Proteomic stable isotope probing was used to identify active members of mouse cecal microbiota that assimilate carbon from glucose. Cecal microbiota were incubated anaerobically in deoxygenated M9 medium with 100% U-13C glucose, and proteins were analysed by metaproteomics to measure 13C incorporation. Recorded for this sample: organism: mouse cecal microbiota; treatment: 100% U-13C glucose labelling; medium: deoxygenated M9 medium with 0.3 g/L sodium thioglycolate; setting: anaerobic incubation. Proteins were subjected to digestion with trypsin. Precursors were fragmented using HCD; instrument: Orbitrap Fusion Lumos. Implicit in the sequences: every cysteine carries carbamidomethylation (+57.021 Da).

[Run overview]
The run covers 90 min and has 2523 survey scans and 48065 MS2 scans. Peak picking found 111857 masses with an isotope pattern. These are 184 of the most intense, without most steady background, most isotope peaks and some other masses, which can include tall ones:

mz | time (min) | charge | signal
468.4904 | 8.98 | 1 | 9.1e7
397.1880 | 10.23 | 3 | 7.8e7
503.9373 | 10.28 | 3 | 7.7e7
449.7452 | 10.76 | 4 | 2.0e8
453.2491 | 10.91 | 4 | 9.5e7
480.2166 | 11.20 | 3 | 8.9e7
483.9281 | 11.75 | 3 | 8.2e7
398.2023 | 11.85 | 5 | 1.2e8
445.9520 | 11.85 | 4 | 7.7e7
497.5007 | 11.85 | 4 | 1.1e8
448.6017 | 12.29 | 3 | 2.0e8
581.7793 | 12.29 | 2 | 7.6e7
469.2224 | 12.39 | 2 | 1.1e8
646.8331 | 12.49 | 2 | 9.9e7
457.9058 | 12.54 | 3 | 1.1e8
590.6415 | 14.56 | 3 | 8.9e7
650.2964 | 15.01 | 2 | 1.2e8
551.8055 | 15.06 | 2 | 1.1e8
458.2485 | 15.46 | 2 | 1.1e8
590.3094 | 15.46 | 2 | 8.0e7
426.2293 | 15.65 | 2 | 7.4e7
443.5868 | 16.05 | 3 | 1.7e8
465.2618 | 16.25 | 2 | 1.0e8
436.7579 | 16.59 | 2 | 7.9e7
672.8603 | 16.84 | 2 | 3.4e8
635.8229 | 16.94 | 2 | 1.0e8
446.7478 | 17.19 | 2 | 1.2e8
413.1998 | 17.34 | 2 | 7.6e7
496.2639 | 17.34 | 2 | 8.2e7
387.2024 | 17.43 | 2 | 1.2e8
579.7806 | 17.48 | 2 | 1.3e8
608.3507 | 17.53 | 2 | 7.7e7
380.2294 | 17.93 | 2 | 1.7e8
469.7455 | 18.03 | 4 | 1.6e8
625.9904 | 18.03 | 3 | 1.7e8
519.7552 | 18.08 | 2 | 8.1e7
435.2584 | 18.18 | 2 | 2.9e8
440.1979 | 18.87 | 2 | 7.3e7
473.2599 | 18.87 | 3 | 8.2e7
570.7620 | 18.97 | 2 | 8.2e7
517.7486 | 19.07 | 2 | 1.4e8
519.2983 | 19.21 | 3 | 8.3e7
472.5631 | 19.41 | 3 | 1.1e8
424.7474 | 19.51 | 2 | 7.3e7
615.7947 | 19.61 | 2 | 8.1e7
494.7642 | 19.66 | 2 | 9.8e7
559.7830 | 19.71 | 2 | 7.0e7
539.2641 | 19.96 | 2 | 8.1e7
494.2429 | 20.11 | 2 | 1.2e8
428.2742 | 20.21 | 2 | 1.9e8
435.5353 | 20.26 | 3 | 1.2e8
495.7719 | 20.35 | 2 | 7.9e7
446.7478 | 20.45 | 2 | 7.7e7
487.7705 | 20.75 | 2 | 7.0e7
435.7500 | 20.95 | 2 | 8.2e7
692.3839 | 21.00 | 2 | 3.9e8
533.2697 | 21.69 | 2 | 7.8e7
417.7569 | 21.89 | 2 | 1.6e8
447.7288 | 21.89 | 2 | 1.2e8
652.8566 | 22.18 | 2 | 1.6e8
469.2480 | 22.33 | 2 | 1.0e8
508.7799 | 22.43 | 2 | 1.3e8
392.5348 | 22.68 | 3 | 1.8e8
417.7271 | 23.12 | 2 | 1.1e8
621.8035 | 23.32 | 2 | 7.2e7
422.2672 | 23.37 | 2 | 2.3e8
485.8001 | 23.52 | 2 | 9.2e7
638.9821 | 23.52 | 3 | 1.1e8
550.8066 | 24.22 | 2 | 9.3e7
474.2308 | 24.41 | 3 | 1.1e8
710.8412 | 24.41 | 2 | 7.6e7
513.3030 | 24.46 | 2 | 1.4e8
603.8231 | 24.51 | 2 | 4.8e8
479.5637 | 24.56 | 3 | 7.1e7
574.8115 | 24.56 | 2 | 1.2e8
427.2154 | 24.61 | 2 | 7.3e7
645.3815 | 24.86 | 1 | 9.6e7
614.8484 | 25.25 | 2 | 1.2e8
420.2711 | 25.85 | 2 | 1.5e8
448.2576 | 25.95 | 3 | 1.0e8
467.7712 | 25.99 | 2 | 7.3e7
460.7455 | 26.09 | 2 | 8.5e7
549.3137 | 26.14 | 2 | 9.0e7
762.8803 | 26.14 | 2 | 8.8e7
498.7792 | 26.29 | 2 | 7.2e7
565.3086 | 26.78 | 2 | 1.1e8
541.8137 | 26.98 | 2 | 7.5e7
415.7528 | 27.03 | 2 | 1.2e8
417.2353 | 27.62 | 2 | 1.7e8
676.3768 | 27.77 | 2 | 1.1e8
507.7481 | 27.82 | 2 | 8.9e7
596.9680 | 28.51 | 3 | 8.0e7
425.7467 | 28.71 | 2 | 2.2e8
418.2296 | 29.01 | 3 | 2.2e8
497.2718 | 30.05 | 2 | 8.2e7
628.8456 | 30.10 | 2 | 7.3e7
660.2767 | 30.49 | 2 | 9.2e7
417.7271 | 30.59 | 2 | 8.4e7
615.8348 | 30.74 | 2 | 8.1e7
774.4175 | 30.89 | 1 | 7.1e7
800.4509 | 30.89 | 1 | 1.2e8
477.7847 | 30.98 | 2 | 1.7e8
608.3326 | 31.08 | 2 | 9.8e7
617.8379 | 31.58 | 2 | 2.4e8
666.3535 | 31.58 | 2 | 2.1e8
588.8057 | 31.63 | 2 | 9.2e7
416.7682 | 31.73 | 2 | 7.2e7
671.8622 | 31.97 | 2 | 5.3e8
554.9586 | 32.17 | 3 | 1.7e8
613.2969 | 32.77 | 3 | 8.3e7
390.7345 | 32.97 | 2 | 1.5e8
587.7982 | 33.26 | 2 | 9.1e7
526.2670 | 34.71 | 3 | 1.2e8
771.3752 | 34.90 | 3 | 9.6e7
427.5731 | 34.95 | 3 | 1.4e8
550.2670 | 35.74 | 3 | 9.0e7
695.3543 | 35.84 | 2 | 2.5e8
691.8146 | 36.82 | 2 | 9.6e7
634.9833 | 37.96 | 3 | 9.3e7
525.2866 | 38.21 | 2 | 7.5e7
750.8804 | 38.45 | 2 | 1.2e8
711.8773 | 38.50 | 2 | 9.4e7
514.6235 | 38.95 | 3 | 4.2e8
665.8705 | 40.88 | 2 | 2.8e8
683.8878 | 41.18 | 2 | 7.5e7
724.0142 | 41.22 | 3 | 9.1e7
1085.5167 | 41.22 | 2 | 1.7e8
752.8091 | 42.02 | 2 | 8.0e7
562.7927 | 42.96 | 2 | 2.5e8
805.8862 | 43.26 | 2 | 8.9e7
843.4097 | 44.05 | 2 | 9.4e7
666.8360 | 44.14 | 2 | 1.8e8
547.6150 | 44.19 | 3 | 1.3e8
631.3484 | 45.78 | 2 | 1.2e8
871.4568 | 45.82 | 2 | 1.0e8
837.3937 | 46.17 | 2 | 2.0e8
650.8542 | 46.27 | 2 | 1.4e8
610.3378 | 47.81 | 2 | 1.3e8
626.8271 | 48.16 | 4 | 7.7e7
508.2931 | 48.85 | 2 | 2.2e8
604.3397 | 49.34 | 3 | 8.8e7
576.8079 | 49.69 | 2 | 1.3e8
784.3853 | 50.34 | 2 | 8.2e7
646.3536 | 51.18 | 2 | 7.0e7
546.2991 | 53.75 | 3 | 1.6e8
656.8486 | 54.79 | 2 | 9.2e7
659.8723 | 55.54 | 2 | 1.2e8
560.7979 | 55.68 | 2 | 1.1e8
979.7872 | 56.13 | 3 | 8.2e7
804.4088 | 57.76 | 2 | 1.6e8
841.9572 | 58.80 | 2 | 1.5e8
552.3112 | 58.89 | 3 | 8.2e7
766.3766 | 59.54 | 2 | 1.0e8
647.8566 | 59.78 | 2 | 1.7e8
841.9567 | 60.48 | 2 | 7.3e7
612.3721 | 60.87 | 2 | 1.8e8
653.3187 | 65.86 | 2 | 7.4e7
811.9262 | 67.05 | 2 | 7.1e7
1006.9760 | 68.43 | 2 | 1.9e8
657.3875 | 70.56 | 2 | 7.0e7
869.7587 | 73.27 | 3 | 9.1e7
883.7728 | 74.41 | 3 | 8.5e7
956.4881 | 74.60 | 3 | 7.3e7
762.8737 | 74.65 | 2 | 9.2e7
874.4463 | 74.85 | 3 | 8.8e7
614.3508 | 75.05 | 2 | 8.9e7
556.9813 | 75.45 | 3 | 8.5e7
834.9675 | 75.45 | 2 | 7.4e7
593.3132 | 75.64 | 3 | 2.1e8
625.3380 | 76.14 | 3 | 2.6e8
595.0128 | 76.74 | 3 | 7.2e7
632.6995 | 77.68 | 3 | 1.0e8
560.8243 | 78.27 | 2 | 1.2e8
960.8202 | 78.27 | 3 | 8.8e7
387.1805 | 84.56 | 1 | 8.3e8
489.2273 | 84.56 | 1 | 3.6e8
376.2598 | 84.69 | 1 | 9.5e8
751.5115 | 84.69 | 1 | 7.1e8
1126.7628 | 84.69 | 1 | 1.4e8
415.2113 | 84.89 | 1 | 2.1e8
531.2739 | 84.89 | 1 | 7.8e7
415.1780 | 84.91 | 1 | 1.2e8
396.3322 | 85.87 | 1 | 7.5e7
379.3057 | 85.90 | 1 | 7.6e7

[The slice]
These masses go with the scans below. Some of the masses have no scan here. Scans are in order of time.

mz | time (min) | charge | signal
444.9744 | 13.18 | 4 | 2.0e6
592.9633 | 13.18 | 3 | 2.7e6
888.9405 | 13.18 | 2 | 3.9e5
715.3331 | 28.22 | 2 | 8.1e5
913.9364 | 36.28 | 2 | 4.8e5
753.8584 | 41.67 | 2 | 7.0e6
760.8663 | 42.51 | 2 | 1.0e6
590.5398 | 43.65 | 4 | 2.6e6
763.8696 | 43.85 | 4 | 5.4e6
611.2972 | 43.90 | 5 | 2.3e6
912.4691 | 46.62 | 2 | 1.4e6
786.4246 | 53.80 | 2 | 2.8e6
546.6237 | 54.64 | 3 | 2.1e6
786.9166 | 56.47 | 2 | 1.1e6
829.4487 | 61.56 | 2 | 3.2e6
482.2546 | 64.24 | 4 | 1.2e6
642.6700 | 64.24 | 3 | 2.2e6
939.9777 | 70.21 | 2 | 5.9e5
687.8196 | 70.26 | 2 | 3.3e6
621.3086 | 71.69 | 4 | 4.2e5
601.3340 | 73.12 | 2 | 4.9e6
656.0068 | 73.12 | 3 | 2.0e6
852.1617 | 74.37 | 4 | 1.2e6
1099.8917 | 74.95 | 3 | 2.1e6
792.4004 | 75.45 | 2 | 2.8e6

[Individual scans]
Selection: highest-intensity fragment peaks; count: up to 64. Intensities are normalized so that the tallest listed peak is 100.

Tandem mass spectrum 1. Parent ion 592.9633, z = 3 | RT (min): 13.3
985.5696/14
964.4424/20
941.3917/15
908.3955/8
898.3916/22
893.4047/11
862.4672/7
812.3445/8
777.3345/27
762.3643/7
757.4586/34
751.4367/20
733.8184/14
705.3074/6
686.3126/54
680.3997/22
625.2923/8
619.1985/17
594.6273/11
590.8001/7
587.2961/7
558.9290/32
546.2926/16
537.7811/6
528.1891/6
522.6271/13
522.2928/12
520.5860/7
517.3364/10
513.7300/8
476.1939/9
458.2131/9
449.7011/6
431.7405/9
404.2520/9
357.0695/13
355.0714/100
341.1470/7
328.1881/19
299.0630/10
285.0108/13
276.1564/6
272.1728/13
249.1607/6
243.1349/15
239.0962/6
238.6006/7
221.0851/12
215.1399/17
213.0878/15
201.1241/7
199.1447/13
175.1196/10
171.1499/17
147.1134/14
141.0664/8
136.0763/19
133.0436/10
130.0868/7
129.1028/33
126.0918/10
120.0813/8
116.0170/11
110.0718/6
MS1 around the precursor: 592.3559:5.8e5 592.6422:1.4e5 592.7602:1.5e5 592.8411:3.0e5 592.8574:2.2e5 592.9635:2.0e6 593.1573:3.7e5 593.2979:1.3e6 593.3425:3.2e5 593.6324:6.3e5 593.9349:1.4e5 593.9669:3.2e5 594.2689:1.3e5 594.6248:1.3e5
Ions assigned: y1 = 147.1134; y2 = 276.1564; y3 = 404.2520; y4 = 517.3364; y5 = 680.3997; y6 = 751.4367; y9++ = 546.2926; b6 = 686.3126; b8 = 898.3916; b8++ = 449.7011; b9++ = 513.7300; y1-H2O = 129.1028; y1-NH3 = 130.0868; y7-NH3 = 862.4672; y7-NH3++ = 431.7405; y9-NH3++ = 537.7811; a2 = 201.1241; precursor-NH3+++ = 587.2961; internal PDQ = 341.1470; imm(Y) = 136.0763
Shortlist:
- IDRDGEPDQAYIKEK, very strong, 99%

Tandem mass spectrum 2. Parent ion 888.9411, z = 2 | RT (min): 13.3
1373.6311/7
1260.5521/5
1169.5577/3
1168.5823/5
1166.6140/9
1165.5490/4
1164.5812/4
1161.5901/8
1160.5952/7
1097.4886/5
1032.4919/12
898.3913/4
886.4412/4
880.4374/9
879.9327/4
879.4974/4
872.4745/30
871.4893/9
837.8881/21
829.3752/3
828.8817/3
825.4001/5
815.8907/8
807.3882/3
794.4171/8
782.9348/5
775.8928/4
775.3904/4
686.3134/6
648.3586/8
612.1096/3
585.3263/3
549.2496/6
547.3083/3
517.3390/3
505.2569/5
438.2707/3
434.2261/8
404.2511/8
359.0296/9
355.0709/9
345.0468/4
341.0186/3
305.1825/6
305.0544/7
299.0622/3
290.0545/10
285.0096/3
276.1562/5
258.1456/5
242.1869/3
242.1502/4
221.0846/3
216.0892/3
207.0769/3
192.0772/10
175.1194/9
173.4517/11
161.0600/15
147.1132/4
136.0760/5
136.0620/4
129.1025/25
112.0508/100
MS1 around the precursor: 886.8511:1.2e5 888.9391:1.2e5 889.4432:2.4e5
Same neutral mass as scan 1, in a different charge state and at about the same time. The peaks in common include scan 1's b6, b8, y1, y2, y3 and y4.
Ions assigned: y1 = 147.1132; y2 = 276.1562; y3 = 404.2511; y4 = 517.3390; y7 = 879.4974; b6 = 686.3134; b8 = 898.3913; b10 = 1097.4886; b10++ = 549.2496; b11 = 1260.5521; b12 = 1373.6311; b14++ = 815.8907; y1-H2O = 129.1025; y2-H2O = 258.1456; precursor-H2O++ = 879.9327; precursor-NH3++ = 880.4374; imm(Y) = 136.0760
Shortlist:
- IDRDGEPDQAYIKEK, very strong, 99%

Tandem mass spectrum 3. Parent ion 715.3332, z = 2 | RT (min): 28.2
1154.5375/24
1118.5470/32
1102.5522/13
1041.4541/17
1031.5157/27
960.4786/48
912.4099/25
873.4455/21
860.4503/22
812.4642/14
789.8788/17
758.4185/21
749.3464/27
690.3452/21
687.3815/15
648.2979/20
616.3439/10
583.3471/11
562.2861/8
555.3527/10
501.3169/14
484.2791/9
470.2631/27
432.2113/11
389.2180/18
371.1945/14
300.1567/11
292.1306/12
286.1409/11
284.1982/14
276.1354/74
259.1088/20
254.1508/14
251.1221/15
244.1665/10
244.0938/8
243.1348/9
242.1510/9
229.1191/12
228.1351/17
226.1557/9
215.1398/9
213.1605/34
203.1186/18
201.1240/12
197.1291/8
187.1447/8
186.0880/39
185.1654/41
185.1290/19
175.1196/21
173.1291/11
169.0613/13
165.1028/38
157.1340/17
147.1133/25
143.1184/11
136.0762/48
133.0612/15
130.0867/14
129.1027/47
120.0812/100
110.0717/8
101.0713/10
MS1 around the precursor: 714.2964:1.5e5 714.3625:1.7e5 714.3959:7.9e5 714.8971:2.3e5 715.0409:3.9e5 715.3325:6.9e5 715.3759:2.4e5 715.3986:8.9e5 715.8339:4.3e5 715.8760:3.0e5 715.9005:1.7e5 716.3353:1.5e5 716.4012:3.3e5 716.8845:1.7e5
Ions assigned: y1 = 147.1133; y6 = 648.2979; y7 = 749.3464; y8 = 912.4099; y10 = 1154.5375; b2 = 276.1354; b3 = 389.2180; b9 = 1041.4541; y1-H2O = 129.1027; y1-NH3 = 130.0867; b2-NH3 = 259.1088; internal QLE = 371.1945; imm(Q) = 101.0713; imm(F) = 120.0812; imm(Y) = 136.0762
Shortlist:
- FQLEYTGSDNQK, very strong, 99%
Probably mixed in: IVINQGLGAATQDK, charge 2, m/z 714.40; its peaks: b2 = 213.1605; y5 = 562.2861; y7 = 690.3452; y9 = 860.4503; y11 = 1102.5522

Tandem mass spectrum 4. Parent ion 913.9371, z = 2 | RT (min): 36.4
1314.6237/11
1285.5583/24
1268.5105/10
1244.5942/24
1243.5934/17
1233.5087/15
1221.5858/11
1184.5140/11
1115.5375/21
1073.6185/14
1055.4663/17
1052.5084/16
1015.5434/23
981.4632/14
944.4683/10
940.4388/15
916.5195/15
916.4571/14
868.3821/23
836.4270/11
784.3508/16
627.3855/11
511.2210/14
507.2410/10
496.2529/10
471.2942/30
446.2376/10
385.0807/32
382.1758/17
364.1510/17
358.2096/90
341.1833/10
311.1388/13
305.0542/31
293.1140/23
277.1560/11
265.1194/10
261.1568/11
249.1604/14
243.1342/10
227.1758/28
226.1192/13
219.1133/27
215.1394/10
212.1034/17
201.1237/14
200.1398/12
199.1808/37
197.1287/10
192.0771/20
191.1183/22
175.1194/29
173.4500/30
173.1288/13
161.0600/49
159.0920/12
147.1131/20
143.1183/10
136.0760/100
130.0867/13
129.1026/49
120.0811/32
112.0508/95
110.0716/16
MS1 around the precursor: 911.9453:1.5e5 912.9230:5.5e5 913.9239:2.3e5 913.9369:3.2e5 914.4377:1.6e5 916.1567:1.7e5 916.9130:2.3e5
Ions assigned: y1 = 147.1131; y5 = 507.2410; y7 = 784.3508; y9 = 940.4388; y10 = 1055.4663; y11 = 1184.5140; y12 = 1285.5583; b2 = 227.1758; y1-H2O = 129.1026; y1-NH3 = 130.0867; a2 = 199.1808; imm(Y) = 136.0760
Shortlist:
- ILESVTEDGVNYGSESK, very strong, 99%

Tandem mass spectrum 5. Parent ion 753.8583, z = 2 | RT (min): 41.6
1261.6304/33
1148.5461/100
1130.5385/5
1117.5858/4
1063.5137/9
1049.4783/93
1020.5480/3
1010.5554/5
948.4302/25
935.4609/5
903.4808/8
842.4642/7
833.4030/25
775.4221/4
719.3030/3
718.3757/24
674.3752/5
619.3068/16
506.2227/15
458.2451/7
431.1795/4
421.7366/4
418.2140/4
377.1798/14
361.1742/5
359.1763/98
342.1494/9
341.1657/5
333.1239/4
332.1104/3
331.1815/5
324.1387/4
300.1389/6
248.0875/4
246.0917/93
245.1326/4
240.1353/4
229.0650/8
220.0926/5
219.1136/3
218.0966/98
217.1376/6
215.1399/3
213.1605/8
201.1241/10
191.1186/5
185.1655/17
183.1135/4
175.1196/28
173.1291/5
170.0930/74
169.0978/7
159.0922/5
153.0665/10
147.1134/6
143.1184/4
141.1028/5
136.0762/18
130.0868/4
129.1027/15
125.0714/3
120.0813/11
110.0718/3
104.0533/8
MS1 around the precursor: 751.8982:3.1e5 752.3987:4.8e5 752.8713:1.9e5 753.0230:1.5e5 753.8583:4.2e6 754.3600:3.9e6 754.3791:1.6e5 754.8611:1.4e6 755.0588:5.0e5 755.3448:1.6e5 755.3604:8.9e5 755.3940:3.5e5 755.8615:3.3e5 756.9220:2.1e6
Ions assigned: y1 = 175.1196; y3 = 377.1798; y4 = 506.2227; y5 = 619.3068; y6 = 718.3757; y7 = 833.4030; y8 = 948.4302; y9 = 1049.4783; y10 = 1148.5461; y11 = 1261.6304; b2 = 246.0917; b3 = 359.1763; b4 = 458.2451; b10 = 1130.5385; b2-NH3 = 229.0650; b3-H2O = 341.1657; b3-NH3 = 342.1494; a2 = 218.0966; a3 = 331.1815; internal VT-CO = 173.1291; internal VT-H2O = 183.1135; internal IV-CO = 185.1655; internal VT = 201.1241; internal IV = 213.1605; internal MI-CO = 217.1376; internal MI = 245.1326; internal TDD = 332.1104; internal VTDD = 431.1795; imm(M) = 104.0533
Shortlist:
- NMIVTDDVIESDR, very strong, 99%

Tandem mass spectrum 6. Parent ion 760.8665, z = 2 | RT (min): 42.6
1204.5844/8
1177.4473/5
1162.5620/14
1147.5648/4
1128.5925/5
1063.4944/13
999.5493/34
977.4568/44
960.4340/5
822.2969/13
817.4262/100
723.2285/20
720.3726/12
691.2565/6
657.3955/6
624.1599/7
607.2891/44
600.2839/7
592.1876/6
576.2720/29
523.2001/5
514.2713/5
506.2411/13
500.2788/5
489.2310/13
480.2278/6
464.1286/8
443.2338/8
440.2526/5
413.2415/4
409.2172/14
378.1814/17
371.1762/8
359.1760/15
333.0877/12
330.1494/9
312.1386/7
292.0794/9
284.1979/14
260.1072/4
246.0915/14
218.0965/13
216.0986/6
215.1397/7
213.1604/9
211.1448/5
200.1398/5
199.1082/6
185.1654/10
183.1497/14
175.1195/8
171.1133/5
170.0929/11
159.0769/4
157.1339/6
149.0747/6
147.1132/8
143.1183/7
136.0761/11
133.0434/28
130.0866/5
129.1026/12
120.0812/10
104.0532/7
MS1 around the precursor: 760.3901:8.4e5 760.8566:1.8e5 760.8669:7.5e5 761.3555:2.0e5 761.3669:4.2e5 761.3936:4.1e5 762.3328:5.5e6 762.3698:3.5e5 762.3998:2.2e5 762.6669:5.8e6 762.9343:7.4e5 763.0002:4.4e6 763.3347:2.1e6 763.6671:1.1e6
Ions assigned: nothing assigned
Shortlist: unidentified

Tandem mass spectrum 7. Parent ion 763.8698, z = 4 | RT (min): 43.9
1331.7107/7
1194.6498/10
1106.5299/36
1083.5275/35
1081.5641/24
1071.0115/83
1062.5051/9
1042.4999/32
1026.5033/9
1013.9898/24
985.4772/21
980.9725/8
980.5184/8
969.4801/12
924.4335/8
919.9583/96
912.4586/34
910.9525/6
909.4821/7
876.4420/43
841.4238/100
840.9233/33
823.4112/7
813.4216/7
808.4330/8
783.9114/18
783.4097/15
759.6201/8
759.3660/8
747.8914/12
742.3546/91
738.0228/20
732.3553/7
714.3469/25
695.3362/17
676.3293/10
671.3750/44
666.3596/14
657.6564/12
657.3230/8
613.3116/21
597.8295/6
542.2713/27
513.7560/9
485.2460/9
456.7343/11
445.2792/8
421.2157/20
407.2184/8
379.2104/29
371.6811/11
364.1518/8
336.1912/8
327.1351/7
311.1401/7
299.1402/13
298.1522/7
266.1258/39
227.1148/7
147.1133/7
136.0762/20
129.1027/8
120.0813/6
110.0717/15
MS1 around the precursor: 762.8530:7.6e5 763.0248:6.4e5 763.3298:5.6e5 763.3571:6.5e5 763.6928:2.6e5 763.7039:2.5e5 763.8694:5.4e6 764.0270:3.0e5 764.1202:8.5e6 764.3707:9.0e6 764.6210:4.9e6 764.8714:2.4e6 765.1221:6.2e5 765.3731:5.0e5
Ions assigned: y1 = 147.1133; y5 = 445.2792; y7 = 671.3750; y7++ = 336.1912; y8 = 808.4330; y9 = 909.4821; y10 = 980.5184; y11 = 1081.5641; y12 = 1194.6498; y12++ = 597.8295; y13 = 1331.7107; y13++ = 666.3596; y14++ = 747.8914; y15++ = 783.4097; y16++ = 840.9233; y17++ = 876.4420; y18++ = 919.9583; y19++ = 985.4772; y19+++ = 657.3230; y20++ = 1013.9898; y20+++ = 676.3293; y21++ = 1042.4999; y21+++ = 695.3362; y22++ = 1071.0115; y22+++ = 714.3469; y23++ = 1106.5299; y23+++ = 738.0228; b3 = 266.1258; b4 = 379.2104; b5 = 542.2713; b6 = 613.3116; b7 = 742.3546; b7++ = 371.6811; b8 = 841.4238; b8++ = 421.2157; b9 = 912.4586; b9++ = 456.7343; b10 = 969.4801; b10++ = 485.2460; b11 = 1026.5033; b11++ = 513.7560; b12 = 1083.5275; y1-H2O = 129.1027; y18-H2O++ = 910.9525; y22-NH3++ = 1062.5051; b6-H2O++ = 298.1522; b8-H2O = 823.4112; precursor-H2O++++ = 759.3660; precursor-NH3++++ = 759.6201; internal YAE = 364.1518; imm(H) = 110.0717; imm(Y) = 136.0762; y19+++ isotope = 657.6564; y15++ isotope = 783.9114
Shortlist:
- GAHIYAEVAGGGMSADAYHITATHPEGLGAK, very strong, 99%

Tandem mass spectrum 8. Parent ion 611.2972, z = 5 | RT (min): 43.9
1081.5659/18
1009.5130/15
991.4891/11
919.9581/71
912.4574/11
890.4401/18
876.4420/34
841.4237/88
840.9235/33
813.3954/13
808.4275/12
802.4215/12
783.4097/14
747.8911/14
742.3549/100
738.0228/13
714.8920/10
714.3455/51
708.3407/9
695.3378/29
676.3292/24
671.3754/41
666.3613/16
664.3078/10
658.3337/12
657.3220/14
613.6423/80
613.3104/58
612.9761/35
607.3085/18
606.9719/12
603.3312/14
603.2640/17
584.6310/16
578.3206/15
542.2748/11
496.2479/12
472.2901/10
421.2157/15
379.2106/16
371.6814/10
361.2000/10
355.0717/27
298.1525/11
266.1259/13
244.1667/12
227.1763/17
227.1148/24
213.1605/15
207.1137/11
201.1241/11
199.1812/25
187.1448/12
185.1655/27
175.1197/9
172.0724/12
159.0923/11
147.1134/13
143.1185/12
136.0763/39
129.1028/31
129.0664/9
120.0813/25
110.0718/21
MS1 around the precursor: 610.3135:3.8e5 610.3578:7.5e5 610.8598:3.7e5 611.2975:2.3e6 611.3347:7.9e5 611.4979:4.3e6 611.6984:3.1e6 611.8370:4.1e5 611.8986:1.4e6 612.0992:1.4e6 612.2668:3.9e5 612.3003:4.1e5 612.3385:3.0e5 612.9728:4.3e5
Same neutral mass as scan 7, in a different charge state and at about the same time. Recurring here: scan 7's y16++, y17++, y18++, y19+++, y20+++, y21+++, y22+++ and y23+++.
Ions assigned: y1 = 147.1134; y7 = 671.3754; y8 = 808.4275; y11 = 1081.5659; y13++ = 666.3613; y14++ = 747.8911; y15++ = 783.4097; y16++ = 840.9235; y17++ = 876.4420; y17+++ = 584.6310; y18++ = 919.9581; y18+++ = 613.6423; y19+++ = 657.3220; y20+++ = 676.3292; y21+++ = 695.3378; y22+++ = 714.3455; y23+++ = 738.0228; b2 = 129.0664; b3 = 266.1259; b4 = 379.2106; b5 = 542.2748; b6 = 613.3104; b7 = 742.3549; b7++ = 371.6814; b8 = 841.4237; b8++ = 421.2157; b9 = 912.4574; y1-H2O = 129.1028; y2-NH3 = 201.1241; b4-H2O = 361.2000; b6-H2O++ = 298.1525; internal GGG = 172.0724; imm(H) = 110.0718; imm(Y) = 136.0763
Shortlist:
- GAHIYAEVAGGGMSADAYHITATHPEGLGAK, very strong, 99%

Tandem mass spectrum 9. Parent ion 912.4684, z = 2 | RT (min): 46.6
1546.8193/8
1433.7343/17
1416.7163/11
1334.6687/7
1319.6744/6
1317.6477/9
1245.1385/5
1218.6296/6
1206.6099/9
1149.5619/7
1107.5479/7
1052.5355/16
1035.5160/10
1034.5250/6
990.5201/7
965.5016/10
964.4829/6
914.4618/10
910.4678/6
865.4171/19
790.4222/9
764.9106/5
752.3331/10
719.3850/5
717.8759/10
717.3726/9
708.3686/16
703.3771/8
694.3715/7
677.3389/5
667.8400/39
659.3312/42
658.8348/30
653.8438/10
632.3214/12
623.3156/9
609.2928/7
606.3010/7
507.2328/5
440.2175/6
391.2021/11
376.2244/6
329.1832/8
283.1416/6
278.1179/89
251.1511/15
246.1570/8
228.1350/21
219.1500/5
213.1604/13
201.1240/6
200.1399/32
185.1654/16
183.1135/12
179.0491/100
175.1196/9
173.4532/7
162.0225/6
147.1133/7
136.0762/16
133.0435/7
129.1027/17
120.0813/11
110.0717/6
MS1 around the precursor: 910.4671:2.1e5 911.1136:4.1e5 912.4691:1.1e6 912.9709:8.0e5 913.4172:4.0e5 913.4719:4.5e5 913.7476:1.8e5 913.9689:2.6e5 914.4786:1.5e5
Ions assigned: y1 = 179.0491; y2 = 278.1179; y3 = 391.2021; b2 = 228.1350; b3 = 329.1832; b9 = 965.5016; b10 = 1052.5355; b12++ = 632.3214; b13 = 1334.6687; b13++ = 667.8400; b14 = 1433.7343; b14++ = 717.3726; b15 = 1546.8193; b4-H2O = 440.2175; b10-H2O = 1034.5250; b10-NH3 = 1035.5160; b12-H2O++ = 623.3156; b13-NH3 = 1317.6477; b13-H2O++ = 658.8348; b13-NH3++ = 659.3312; b14-NH3 = 1416.7163; b14-H2O++ = 708.3686; b15-H2O++ = 764.9106; a2 = 200.1399; internal VT-H2O = 183.1135; internal VL-CO = 185.1654; internal VT = 201.1240; internal VL = 213.1604; internal PNA = 283.1416; imm(H) = 110.0717; imm(C(cam)) = 133.0435; b14++ isotope = 717.8759
Shortlist:
- QVTESVLAHSPNAVIVC, very strong, 99%

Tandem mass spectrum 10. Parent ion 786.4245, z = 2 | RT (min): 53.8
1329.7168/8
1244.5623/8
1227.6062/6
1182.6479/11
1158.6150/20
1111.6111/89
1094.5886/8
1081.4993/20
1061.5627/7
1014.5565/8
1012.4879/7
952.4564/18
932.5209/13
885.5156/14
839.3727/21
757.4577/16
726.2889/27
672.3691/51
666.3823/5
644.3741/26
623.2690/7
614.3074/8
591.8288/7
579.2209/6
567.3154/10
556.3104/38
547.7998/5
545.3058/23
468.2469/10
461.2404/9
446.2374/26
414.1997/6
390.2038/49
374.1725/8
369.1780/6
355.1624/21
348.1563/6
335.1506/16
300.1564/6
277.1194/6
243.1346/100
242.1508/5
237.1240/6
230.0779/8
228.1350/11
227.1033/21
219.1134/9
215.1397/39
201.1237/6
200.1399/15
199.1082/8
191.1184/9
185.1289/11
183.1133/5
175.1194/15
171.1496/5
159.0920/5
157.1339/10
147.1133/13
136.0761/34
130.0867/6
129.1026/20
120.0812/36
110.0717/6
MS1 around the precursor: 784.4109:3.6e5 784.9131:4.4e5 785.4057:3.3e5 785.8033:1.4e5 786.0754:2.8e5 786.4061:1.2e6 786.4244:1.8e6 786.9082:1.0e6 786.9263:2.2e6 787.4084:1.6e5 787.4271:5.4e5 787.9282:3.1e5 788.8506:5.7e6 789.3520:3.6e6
Ions assigned: y1 = 147.1133; y5 = 446.2374; y6 = 545.3058; y7 = 644.3741; y8 = 757.4577; y9 = 885.5156; y10 = 1014.5565; y11 = 1111.6111; y11++ = 556.3104; y12 = 1182.6479; y12++ = 591.8288; y13 = 1329.7168; b2 = 243.1346; b3 = 390.2038; b4 = 461.2404; y1-H2O = 129.1026; y1-NH3 = 130.0867; y2-H2O = 200.1399; y2-NH3 = 201.1237; y11-NH3 = 1094.5886; y11-NH3++ = 547.7998; a2 = 215.1397; internal FA-CO = 191.1184; internal PE-CO = 199.1082; internal FA = 219.1134; internal PE = 227.1033; internal QI = 242.1508; internal EF = 277.1194; internal EFA = 348.1563; internal PEQ = 355.1624; internal PEQI = 468.2469; internal PEQIV = 567.3154; internal PEQIVV = 666.3823; imm(F) = 120.0812
Shortlist:
- IEFAPEQIVVGNGAK, very strong, 99%

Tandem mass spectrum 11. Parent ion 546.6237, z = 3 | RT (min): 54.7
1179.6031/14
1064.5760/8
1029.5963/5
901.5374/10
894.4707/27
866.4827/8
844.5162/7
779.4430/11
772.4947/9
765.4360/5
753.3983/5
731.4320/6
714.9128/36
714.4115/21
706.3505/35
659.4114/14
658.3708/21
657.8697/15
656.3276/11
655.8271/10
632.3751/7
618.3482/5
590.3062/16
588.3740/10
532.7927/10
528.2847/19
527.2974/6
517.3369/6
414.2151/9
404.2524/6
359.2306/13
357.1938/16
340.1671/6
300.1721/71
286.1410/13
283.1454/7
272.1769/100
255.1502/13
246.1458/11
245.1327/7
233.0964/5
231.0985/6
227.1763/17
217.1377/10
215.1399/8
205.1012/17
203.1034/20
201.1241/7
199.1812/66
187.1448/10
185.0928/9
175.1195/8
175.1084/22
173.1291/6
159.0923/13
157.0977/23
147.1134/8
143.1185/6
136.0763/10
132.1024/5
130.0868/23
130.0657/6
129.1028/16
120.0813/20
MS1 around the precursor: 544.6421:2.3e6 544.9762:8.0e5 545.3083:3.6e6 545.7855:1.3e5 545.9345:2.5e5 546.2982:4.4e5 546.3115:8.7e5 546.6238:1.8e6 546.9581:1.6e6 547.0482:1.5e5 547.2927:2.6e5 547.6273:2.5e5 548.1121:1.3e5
Ions assigned: y1 = 175.1195; y5 = 632.3751; y6 = 779.4430; y7 = 894.4707; y9 = 1064.5760; y9++ = 532.7927; y10 = 1179.6031; y10++ = 590.3062; y11++ = 655.8271; y12++ = 706.3505; b2 = 227.1763; a2 = 199.1812; internal DGI = 286.1410; imm(F) = 120.0813; y11++ isotope = 656.3276
Shortlist:
- LITMDGIDFTEVKR, very strong, 99%

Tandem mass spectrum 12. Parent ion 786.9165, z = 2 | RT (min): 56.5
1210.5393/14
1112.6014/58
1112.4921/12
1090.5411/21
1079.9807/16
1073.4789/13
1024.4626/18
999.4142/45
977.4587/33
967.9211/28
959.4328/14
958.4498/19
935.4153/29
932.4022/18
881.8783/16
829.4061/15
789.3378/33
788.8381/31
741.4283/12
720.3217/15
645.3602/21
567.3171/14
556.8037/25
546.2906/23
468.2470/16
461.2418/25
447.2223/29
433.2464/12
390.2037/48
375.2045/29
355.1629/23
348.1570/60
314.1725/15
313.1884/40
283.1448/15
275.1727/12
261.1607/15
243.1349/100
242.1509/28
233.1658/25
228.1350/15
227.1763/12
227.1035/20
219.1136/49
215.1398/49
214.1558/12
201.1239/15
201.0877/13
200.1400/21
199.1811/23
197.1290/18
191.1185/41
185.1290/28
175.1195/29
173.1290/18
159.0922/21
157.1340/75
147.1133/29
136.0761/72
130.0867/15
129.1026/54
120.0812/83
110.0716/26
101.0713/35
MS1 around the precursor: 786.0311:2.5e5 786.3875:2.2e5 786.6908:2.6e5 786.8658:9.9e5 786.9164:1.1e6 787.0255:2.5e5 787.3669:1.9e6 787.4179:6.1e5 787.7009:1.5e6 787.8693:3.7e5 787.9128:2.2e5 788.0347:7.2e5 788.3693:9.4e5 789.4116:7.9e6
Ions assigned: nothing assigned
Shortlist: unidentified

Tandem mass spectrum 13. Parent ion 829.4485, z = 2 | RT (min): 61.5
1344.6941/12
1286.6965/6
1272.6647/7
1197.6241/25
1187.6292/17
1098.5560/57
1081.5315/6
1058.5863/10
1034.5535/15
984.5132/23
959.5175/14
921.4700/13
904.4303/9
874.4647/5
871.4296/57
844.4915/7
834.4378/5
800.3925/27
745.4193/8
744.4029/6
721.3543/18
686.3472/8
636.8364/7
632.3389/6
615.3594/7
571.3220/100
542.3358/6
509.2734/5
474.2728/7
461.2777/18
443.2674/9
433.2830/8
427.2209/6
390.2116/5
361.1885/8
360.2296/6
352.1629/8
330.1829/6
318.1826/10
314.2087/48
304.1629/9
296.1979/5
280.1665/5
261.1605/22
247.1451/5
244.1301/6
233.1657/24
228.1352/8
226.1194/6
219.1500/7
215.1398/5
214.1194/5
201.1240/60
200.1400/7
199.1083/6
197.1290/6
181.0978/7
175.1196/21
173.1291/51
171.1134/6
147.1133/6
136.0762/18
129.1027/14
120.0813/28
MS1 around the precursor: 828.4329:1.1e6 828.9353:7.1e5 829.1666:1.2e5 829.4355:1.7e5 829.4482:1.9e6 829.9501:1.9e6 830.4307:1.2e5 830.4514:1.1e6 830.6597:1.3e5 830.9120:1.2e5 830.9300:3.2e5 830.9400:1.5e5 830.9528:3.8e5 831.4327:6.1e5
Ions assigned: y1 = 175.1196; y2 = 304.1629; y4 = 474.2728; y5 = 571.3220; y6 = 686.3472; y7 = 800.3925; y8 = 871.4296; y9 = 984.5132; y10 = 1098.5560; y11 = 1197.6241; y12 = 1344.6941; b2 = 201.1240; b3 = 314.2087; b4 = 461.2777; y10-NH3 = 1081.5315; b3-H2O = 296.1979; b4-H2O = 443.2674; b5-H2O = 542.3358; a2 = 173.1291; a4 = 433.2830; internal AV = 171.1134; internal NL-CO = 200.1400; internal VN = 214.1194; internal FV-CO = 219.1500; internal NL = 228.1352; internal LF-CO = 233.1657; internal FV = 247.1451; internal LF = 261.1605; internal VLF = 360.2296; internal FVN = 361.1885; imm(F) = 120.0813
Shortlist:
- TVLFVNLANDPAVER, very strong, 99%
Probably mixed in: GNPTVEVDVILESGAR, charge 2, m/z 828.43; its peaks: y4 = 390.2116; y6 = 632.3389; y7 = 745.4193; y8 = 844.4915; y9 = 959.5175; y10 = 1058.5863; y11 = 1187.6292; y12 = 1286.6965

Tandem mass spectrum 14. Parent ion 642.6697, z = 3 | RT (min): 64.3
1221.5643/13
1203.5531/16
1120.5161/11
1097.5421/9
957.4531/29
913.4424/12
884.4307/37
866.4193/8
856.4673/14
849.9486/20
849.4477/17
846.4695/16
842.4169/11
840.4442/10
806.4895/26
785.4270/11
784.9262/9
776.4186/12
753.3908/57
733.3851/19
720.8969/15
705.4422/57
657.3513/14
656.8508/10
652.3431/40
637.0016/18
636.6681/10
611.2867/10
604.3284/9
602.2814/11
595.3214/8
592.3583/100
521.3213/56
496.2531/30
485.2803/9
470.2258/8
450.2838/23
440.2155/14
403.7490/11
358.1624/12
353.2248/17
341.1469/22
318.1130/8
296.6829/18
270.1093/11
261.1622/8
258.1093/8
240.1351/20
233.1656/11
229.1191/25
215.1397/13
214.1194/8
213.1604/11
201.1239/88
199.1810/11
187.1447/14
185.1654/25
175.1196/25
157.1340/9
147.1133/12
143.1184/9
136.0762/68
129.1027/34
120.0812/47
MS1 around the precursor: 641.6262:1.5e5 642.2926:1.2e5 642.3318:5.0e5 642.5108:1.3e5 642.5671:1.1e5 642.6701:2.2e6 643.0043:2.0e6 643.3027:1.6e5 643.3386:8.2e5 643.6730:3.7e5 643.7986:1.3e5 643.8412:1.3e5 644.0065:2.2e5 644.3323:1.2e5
Ions assigned: y1 = 175.1196; y3 = 450.2838; y4 = 521.3213; y4++ = 261.1622; y5 = 592.3583; y5++ = 296.6829; y6 = 705.4422; y6++ = 353.2248; y7 = 806.4895; y7++ = 403.7490; y8++ = 485.2803; y11++ = 656.8508; y12++ = 720.8969; y13++ = 784.9262; y14++ = 849.4477; y15+++ = 604.3284; b2 = 229.1191; b3 = 358.1624; b8 = 957.4531; b9 = 1120.5161; b10 = 1221.5643; b10++ = 611.2867; y13-NH3++ = 776.4186; y14-H2O++ = 840.4442; b8-H2O++ = 470.2258; b10-H2O = 1203.5531; b10-H2O++ = 602.2814; a2 = 201.1239; precursor-H2O+++ = 636.6681; precursor-NH3+++ = 637.0016; internal TL-CO = 187.1447; internal TL = 215.1397; internal EQ = 258.1093; imm(F) = 120.0812; imm(Y) = 136.0762; y11++ isotope = 657.3513; y13++ isotope = 785.4270; y14++ isotope = 849.9486
Shortlist:
- DLEQKIDDYTLAAFKR, very strong, 99%
Probably mixed in: GTVTELGAVNVMTGVYTGR, charge 3, m/z 642.33; its peaks: y4 = 496.2531; y5 = 595.3214; y6 = 652.3431; y7 = 753.3908; y8 = 884.4307; y10 = 1097.5421

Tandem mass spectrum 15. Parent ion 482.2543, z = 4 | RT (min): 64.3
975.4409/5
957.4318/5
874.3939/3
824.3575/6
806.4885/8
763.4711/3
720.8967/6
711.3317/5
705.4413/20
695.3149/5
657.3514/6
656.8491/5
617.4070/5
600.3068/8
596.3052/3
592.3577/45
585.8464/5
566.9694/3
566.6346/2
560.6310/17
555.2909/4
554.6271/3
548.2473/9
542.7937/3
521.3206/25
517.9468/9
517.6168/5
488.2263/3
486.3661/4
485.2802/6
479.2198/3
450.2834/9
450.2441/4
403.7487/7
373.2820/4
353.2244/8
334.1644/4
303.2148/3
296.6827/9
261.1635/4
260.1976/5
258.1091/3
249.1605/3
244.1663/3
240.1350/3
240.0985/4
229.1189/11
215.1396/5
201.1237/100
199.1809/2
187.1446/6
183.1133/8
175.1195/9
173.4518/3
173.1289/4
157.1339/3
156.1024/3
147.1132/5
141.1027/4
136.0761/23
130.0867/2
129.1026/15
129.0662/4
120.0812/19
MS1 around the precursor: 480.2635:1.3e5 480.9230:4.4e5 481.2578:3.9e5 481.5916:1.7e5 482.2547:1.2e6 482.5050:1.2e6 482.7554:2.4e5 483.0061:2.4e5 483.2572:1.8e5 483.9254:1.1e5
Same neutral mass as scan 14, in a different charge state and at about the same time. Shared peaks include that scan's y5++, y6, y6++, y7, y7++, y8++, y11++ and y12++.
Ions assigned: y1 = 175.1195; y2 = 303.2148; y3 = 450.2834; y4 = 521.3206; y4++ = 261.1635; y5 = 592.3577; y5++ = 296.6827; y6 = 705.4413; y6++ = 353.2244; y7 = 806.4885; y7++ = 403.7487; y8++ = 485.2802; y9++ = 542.7937; y10++ = 600.3068; y11++ = 656.8491; y12++ = 720.8967; y14+++ = 566.6346; b2 = 229.1189; b5-H2O = 596.3052; a2 = 201.1237; internal TL-CO = 187.1446; internal TL = 215.1396; internal EQ-H2O = 240.0985; internal EQ = 258.1091; imm(F) = 120.0812; imm(Y) = 136.0761; y14+++ isotope = 566.9694; y11++ isotope = 657.3514
Shortlist:
- DLEQKIDDYTLAAFKR, very strong, 99%

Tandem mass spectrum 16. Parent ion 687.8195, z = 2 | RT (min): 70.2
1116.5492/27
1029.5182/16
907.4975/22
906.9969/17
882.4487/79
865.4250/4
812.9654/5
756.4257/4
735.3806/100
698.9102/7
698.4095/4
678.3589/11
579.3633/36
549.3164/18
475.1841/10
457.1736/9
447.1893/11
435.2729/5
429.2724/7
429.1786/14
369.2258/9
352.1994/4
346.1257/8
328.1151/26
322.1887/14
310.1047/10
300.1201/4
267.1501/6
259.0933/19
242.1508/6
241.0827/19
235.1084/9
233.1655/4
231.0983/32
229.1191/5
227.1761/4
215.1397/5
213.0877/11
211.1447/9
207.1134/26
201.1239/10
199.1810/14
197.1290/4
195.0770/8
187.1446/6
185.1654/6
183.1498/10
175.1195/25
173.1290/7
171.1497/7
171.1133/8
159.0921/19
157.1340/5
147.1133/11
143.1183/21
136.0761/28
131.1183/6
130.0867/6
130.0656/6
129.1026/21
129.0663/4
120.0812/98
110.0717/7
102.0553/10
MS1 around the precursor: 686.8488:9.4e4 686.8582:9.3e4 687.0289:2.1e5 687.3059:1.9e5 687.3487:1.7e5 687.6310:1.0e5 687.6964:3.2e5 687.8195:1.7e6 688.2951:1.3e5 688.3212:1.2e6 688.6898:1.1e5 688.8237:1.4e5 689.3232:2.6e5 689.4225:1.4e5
Ions assigned: y1 = 175.1195; y2 = 322.1887; y3 = 435.2729; y4 = 549.3164; y5 = 678.3589; y6 = 735.3806; y7 = 882.4487; y8 = 1029.5182; y9 = 1116.5492; b2 = 259.0933; b3 = 346.1257; y7-NH3 = 865.4250; b2-H2O = 241.0827; b3-H2O = 328.1151; b4-H2O = 475.1841; a1 = 102.0553; a2 = 231.0983; internal SF-CO = 207.1134; internal SF = 235.1084; imm(F) = 120.0812
Shortlist:
- EESFFGENLFR, very strong, 99%

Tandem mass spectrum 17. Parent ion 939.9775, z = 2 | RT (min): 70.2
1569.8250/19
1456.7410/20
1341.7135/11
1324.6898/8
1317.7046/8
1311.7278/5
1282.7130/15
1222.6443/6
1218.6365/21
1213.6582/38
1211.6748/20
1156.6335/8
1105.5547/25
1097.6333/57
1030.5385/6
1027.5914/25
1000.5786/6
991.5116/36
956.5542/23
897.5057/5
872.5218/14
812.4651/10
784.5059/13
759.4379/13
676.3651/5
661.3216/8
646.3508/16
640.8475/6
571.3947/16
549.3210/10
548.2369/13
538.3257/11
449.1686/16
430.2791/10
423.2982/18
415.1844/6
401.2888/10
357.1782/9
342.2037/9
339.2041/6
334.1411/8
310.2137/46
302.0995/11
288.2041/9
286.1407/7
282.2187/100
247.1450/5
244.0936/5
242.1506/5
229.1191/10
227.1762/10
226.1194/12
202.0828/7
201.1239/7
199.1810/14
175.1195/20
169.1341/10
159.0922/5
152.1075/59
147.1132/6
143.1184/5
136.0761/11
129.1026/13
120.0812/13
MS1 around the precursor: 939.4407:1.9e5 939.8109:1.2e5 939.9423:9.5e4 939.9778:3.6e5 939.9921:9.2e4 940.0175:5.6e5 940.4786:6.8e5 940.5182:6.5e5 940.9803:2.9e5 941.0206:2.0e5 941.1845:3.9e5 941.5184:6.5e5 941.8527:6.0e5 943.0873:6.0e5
Ions assigned: y1 = 147.1132; y8 = 991.5116; y9 = 1105.5547; y10 = 1218.6365; y11 = 1317.7046; b2 = 229.1191; b3 = 286.1407; b4 = 415.1844; b6 = 661.3216; y1-H2O = 129.1026; a2 = 201.1239; imm(F) = 120.0812
Shortlist:
- IDGEFVINPTFEQLEK, very strong, 99%

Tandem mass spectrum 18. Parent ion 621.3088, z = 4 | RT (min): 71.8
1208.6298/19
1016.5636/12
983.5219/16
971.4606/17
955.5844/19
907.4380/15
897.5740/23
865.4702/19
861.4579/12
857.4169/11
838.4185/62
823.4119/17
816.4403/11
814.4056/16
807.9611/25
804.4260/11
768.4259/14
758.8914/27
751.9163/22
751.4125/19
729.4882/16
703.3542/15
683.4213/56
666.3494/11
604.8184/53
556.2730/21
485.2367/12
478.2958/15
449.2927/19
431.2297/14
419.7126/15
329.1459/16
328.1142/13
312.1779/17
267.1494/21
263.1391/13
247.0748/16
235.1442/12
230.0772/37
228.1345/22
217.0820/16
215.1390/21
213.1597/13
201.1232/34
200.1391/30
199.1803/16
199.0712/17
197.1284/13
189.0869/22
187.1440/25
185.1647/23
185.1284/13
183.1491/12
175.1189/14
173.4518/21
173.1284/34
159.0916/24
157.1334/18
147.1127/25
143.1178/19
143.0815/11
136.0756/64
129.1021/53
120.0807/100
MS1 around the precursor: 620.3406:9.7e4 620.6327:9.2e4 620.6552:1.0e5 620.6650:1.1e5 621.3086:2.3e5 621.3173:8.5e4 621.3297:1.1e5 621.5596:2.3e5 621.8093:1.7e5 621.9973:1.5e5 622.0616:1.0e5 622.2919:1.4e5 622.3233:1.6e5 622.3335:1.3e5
Ions assigned: nothing assigned
Shortlist: not identified

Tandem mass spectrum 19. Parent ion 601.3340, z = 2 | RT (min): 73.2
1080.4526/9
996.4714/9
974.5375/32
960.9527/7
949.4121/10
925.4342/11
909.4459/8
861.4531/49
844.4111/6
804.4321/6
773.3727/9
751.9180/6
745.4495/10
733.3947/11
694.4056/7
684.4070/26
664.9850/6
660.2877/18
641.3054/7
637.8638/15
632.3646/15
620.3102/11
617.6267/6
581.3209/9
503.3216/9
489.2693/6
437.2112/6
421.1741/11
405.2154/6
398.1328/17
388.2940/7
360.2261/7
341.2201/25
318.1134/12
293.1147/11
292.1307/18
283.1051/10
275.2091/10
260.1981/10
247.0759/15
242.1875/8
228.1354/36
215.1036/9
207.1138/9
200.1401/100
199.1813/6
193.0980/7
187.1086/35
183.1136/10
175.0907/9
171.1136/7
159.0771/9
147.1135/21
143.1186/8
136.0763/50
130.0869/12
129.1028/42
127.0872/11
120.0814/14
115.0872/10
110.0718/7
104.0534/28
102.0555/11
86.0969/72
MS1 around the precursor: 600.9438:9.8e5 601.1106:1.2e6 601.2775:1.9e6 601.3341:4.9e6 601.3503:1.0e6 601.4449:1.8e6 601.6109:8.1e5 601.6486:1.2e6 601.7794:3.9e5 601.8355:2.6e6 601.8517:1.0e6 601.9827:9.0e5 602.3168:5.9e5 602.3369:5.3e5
Ions assigned: y1 = 147.1135; y3 = 360.2261; y4 = 489.2693; y5 = 620.3102; y6 = 733.3947; y7 = 804.4321; y8 = 861.4531; y9 = 974.5375; b2 = 228.1354; b3 = 341.2201; y1-H2O = 129.1028; y1-NH3 = 130.0869; a2 = 200.1401; internal LG-CO = 143.1186; internal LG = 171.1136; imm(L/I) = 86.0969; imm(E) = 102.0555; imm(M) = 104.0534
Shortlist:
- NLLGALMENVK, very strong, 99%

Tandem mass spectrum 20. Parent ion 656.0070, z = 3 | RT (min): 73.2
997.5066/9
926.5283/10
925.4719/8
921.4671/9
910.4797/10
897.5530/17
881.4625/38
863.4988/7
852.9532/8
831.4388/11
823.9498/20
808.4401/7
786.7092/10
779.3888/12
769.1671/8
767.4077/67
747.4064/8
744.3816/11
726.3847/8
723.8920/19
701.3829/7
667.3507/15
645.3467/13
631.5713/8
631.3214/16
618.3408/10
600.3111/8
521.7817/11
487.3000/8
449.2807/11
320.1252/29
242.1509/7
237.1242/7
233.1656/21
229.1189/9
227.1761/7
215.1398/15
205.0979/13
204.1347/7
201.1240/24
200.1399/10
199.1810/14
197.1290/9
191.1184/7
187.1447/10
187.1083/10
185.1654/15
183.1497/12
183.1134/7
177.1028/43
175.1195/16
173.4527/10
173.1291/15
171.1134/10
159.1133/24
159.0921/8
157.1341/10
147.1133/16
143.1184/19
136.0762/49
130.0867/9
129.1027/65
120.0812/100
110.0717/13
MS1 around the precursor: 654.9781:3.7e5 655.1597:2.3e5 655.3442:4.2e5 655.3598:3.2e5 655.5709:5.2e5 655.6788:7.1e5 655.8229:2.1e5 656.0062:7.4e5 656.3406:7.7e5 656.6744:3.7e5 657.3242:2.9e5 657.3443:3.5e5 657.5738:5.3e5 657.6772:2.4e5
Ions assigned: y1 = 175.1195; y5 = 487.3000; y6 = 618.3408; y12++ = 667.3507; y13++ = 723.8920; y14++ = 767.4077; y15++ = 823.9498; y16++ = 881.4625; b2 = 205.0979; b3 = 320.1252; a2 = 177.1028; internal VAA = 242.1509; imm(F) = 120.0812
Shortlist:
- GFDISLDTTREIMVAAAR, strong, 90%

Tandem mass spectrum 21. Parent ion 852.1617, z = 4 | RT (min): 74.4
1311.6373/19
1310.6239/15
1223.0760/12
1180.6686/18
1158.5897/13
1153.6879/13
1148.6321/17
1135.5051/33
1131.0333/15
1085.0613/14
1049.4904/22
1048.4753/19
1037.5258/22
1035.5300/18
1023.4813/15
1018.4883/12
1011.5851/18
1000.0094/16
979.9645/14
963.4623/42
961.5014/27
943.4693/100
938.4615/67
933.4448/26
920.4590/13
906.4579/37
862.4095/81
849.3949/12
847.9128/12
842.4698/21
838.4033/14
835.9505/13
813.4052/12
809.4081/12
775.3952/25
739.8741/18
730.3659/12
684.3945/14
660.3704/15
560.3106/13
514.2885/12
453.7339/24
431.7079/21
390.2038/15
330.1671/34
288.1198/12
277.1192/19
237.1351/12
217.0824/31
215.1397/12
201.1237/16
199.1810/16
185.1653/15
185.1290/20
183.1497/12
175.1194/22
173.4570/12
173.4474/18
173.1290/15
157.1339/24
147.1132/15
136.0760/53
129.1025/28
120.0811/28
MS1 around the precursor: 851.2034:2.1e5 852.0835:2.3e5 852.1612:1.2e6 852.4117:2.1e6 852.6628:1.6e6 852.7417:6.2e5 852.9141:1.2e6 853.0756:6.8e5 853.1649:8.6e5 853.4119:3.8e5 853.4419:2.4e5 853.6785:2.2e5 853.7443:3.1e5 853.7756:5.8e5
Ions assigned: y1 = 147.1132; y7 = 809.4081; y8 = 906.4579; y8++ = 453.7339; y16++ = 920.4590; y19++ = 1131.0333; y21++ = 1223.0760; b6 = 684.3945; b8 = 961.5014; y1-H2O = 129.1025; precursor-NH3++++ = 847.9128; internal SLE = 330.1671; internal ELF = 390.2038; imm(F) = 120.0811; imm(Y) = 136.0760
Shortlist:
- DVKEVIYNPSYEELFKAETEDPSLEGFEK, strong, 90%

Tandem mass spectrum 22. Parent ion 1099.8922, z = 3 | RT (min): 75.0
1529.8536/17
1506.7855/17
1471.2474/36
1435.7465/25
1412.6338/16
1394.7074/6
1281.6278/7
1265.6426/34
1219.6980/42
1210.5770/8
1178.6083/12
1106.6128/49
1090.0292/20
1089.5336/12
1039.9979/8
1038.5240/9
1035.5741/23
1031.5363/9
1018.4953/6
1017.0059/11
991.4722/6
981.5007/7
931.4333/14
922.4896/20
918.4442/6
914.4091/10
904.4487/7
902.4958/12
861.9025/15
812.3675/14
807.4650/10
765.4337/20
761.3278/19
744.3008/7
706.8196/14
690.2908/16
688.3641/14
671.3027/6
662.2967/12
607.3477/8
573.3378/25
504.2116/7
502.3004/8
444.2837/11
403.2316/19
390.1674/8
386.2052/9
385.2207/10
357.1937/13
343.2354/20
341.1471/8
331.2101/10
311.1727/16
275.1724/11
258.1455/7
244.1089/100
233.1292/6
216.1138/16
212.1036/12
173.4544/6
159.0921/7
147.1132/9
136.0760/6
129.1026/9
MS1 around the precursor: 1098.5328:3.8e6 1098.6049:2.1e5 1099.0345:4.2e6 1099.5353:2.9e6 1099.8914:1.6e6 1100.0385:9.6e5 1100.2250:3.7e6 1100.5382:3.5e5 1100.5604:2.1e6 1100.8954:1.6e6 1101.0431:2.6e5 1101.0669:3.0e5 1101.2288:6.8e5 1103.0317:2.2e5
Ions assigned: y1 = 147.1132; y3 = 343.2354; y4 = 444.2837; y5 = 607.3477; y7 = 807.4650; y8 = 922.4896; y9 = 1035.5741; y10 = 1106.6128; y11 = 1219.6980; y14 = 1529.8536; y14++ = 765.4337; y27++ = 1471.2474; b2 = 244.1089; b3 = 357.1937; b11 = 1281.6278; b12 = 1394.7074; b19++ = 1039.9979; y1-H2O = 129.1026; a2 = 216.1138; internal PN = 212.1036; internal PNV = 311.1727; imm(Y) = 136.0760; imm(W) = 159.0921
Shortlist:
- GWIPADENRELLGDSDPNVIAIDSIYTPVK, strong, 90%
Probably mixed in: YPENWAGLSFETLDAVQQK, charge 2, m/z 1098.53; its peaks: y2 = 275.1724; b3 = 390.1674; y3 = 403.2316; y4 = 502.3004; b4 = 504.2116; y5 = 573.3378; y6 = 688.3641; b5 = 690.2908; b6 = 761.3278; y8 = 902.4958; b8 = 931.4333; y9 = 1031.5363; y10 = 1178.6083; y11 = 1265.6426; y13 = 1435.7465; y14 = 1506.7855

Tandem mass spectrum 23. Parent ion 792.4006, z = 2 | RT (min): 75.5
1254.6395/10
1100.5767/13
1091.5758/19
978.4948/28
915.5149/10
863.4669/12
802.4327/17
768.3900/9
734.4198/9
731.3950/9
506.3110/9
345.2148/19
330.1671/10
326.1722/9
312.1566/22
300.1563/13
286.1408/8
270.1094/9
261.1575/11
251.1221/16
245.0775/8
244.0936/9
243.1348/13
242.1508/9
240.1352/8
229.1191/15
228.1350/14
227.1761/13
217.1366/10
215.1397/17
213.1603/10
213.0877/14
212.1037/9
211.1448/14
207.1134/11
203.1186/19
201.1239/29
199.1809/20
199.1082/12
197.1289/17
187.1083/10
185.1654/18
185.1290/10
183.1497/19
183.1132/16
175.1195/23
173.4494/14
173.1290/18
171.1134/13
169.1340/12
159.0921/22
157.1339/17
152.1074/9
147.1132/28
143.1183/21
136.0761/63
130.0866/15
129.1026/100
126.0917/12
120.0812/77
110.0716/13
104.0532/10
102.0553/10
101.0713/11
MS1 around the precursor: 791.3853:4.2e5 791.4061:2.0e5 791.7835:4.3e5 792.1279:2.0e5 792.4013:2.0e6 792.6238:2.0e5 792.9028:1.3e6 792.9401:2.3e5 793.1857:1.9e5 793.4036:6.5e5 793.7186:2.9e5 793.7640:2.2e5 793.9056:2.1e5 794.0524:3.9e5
Ions assigned: y1 = 175.1195; y4 = 506.3110; y6 = 734.4198; y7 = 863.4669; y8 = 978.4948; y9 = 1091.5758; y10 = 1254.6395; b2 = 201.1239; b3 = 330.1671; b2-H2O = 183.1132; b3-H2O = 312.1566; a2 = 173.1290; imm(E) = 102.0553; imm(F) = 120.0812; imm(Y) = 136.0761
Shortlist:
- VTEYLDELDFLAR, very strong, 99%

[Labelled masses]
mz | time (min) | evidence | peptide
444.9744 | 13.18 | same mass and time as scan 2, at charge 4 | IDRDGEPDQAYIKEK
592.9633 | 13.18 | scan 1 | IDRDGEPDQAYIKEK
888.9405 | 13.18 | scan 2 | IDRDGEPDQAYIKEK
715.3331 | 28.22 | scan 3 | FQLEYTGSDNQK
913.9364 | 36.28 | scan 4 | ILESVTEDGVNYGSESK
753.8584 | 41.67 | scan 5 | NMIVTDDVIESDR
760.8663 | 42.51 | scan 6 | not assigned
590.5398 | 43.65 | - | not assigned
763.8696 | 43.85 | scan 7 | GAHIYAEVAGGGMSADAYHITATHPEGLGAK
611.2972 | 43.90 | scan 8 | GAHIYAEVAGGGMSADAYHITATHPEGLGAK
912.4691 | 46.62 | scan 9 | QVTESVLAHSPNAVIVC
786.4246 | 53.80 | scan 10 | IEFAPEQIVVGNGAK
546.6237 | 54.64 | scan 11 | LITMDGIDFTEVKR
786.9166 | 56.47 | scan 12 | not assigned
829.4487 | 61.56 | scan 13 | TVLFVNLANDPAVER
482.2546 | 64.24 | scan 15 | DLEQKIDDYTLAAFKR
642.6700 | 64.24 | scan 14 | DLEQKIDDYTLAAFKR
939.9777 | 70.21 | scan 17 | IDGEFVINPTFEQLEK
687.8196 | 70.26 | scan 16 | EESFFGENLFR
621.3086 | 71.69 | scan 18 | not assigned
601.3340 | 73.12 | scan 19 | NLLGALMENVK
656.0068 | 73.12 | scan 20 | GFDISLDTTREIMVAAAR
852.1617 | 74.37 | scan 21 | DVKEVIYNPSYEELFKAETEDPSLEGFEK
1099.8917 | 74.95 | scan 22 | GWIPADENRELLGDSDPNVIAIDSIYTPVK
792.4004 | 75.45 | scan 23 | VTEYLDELDFLAR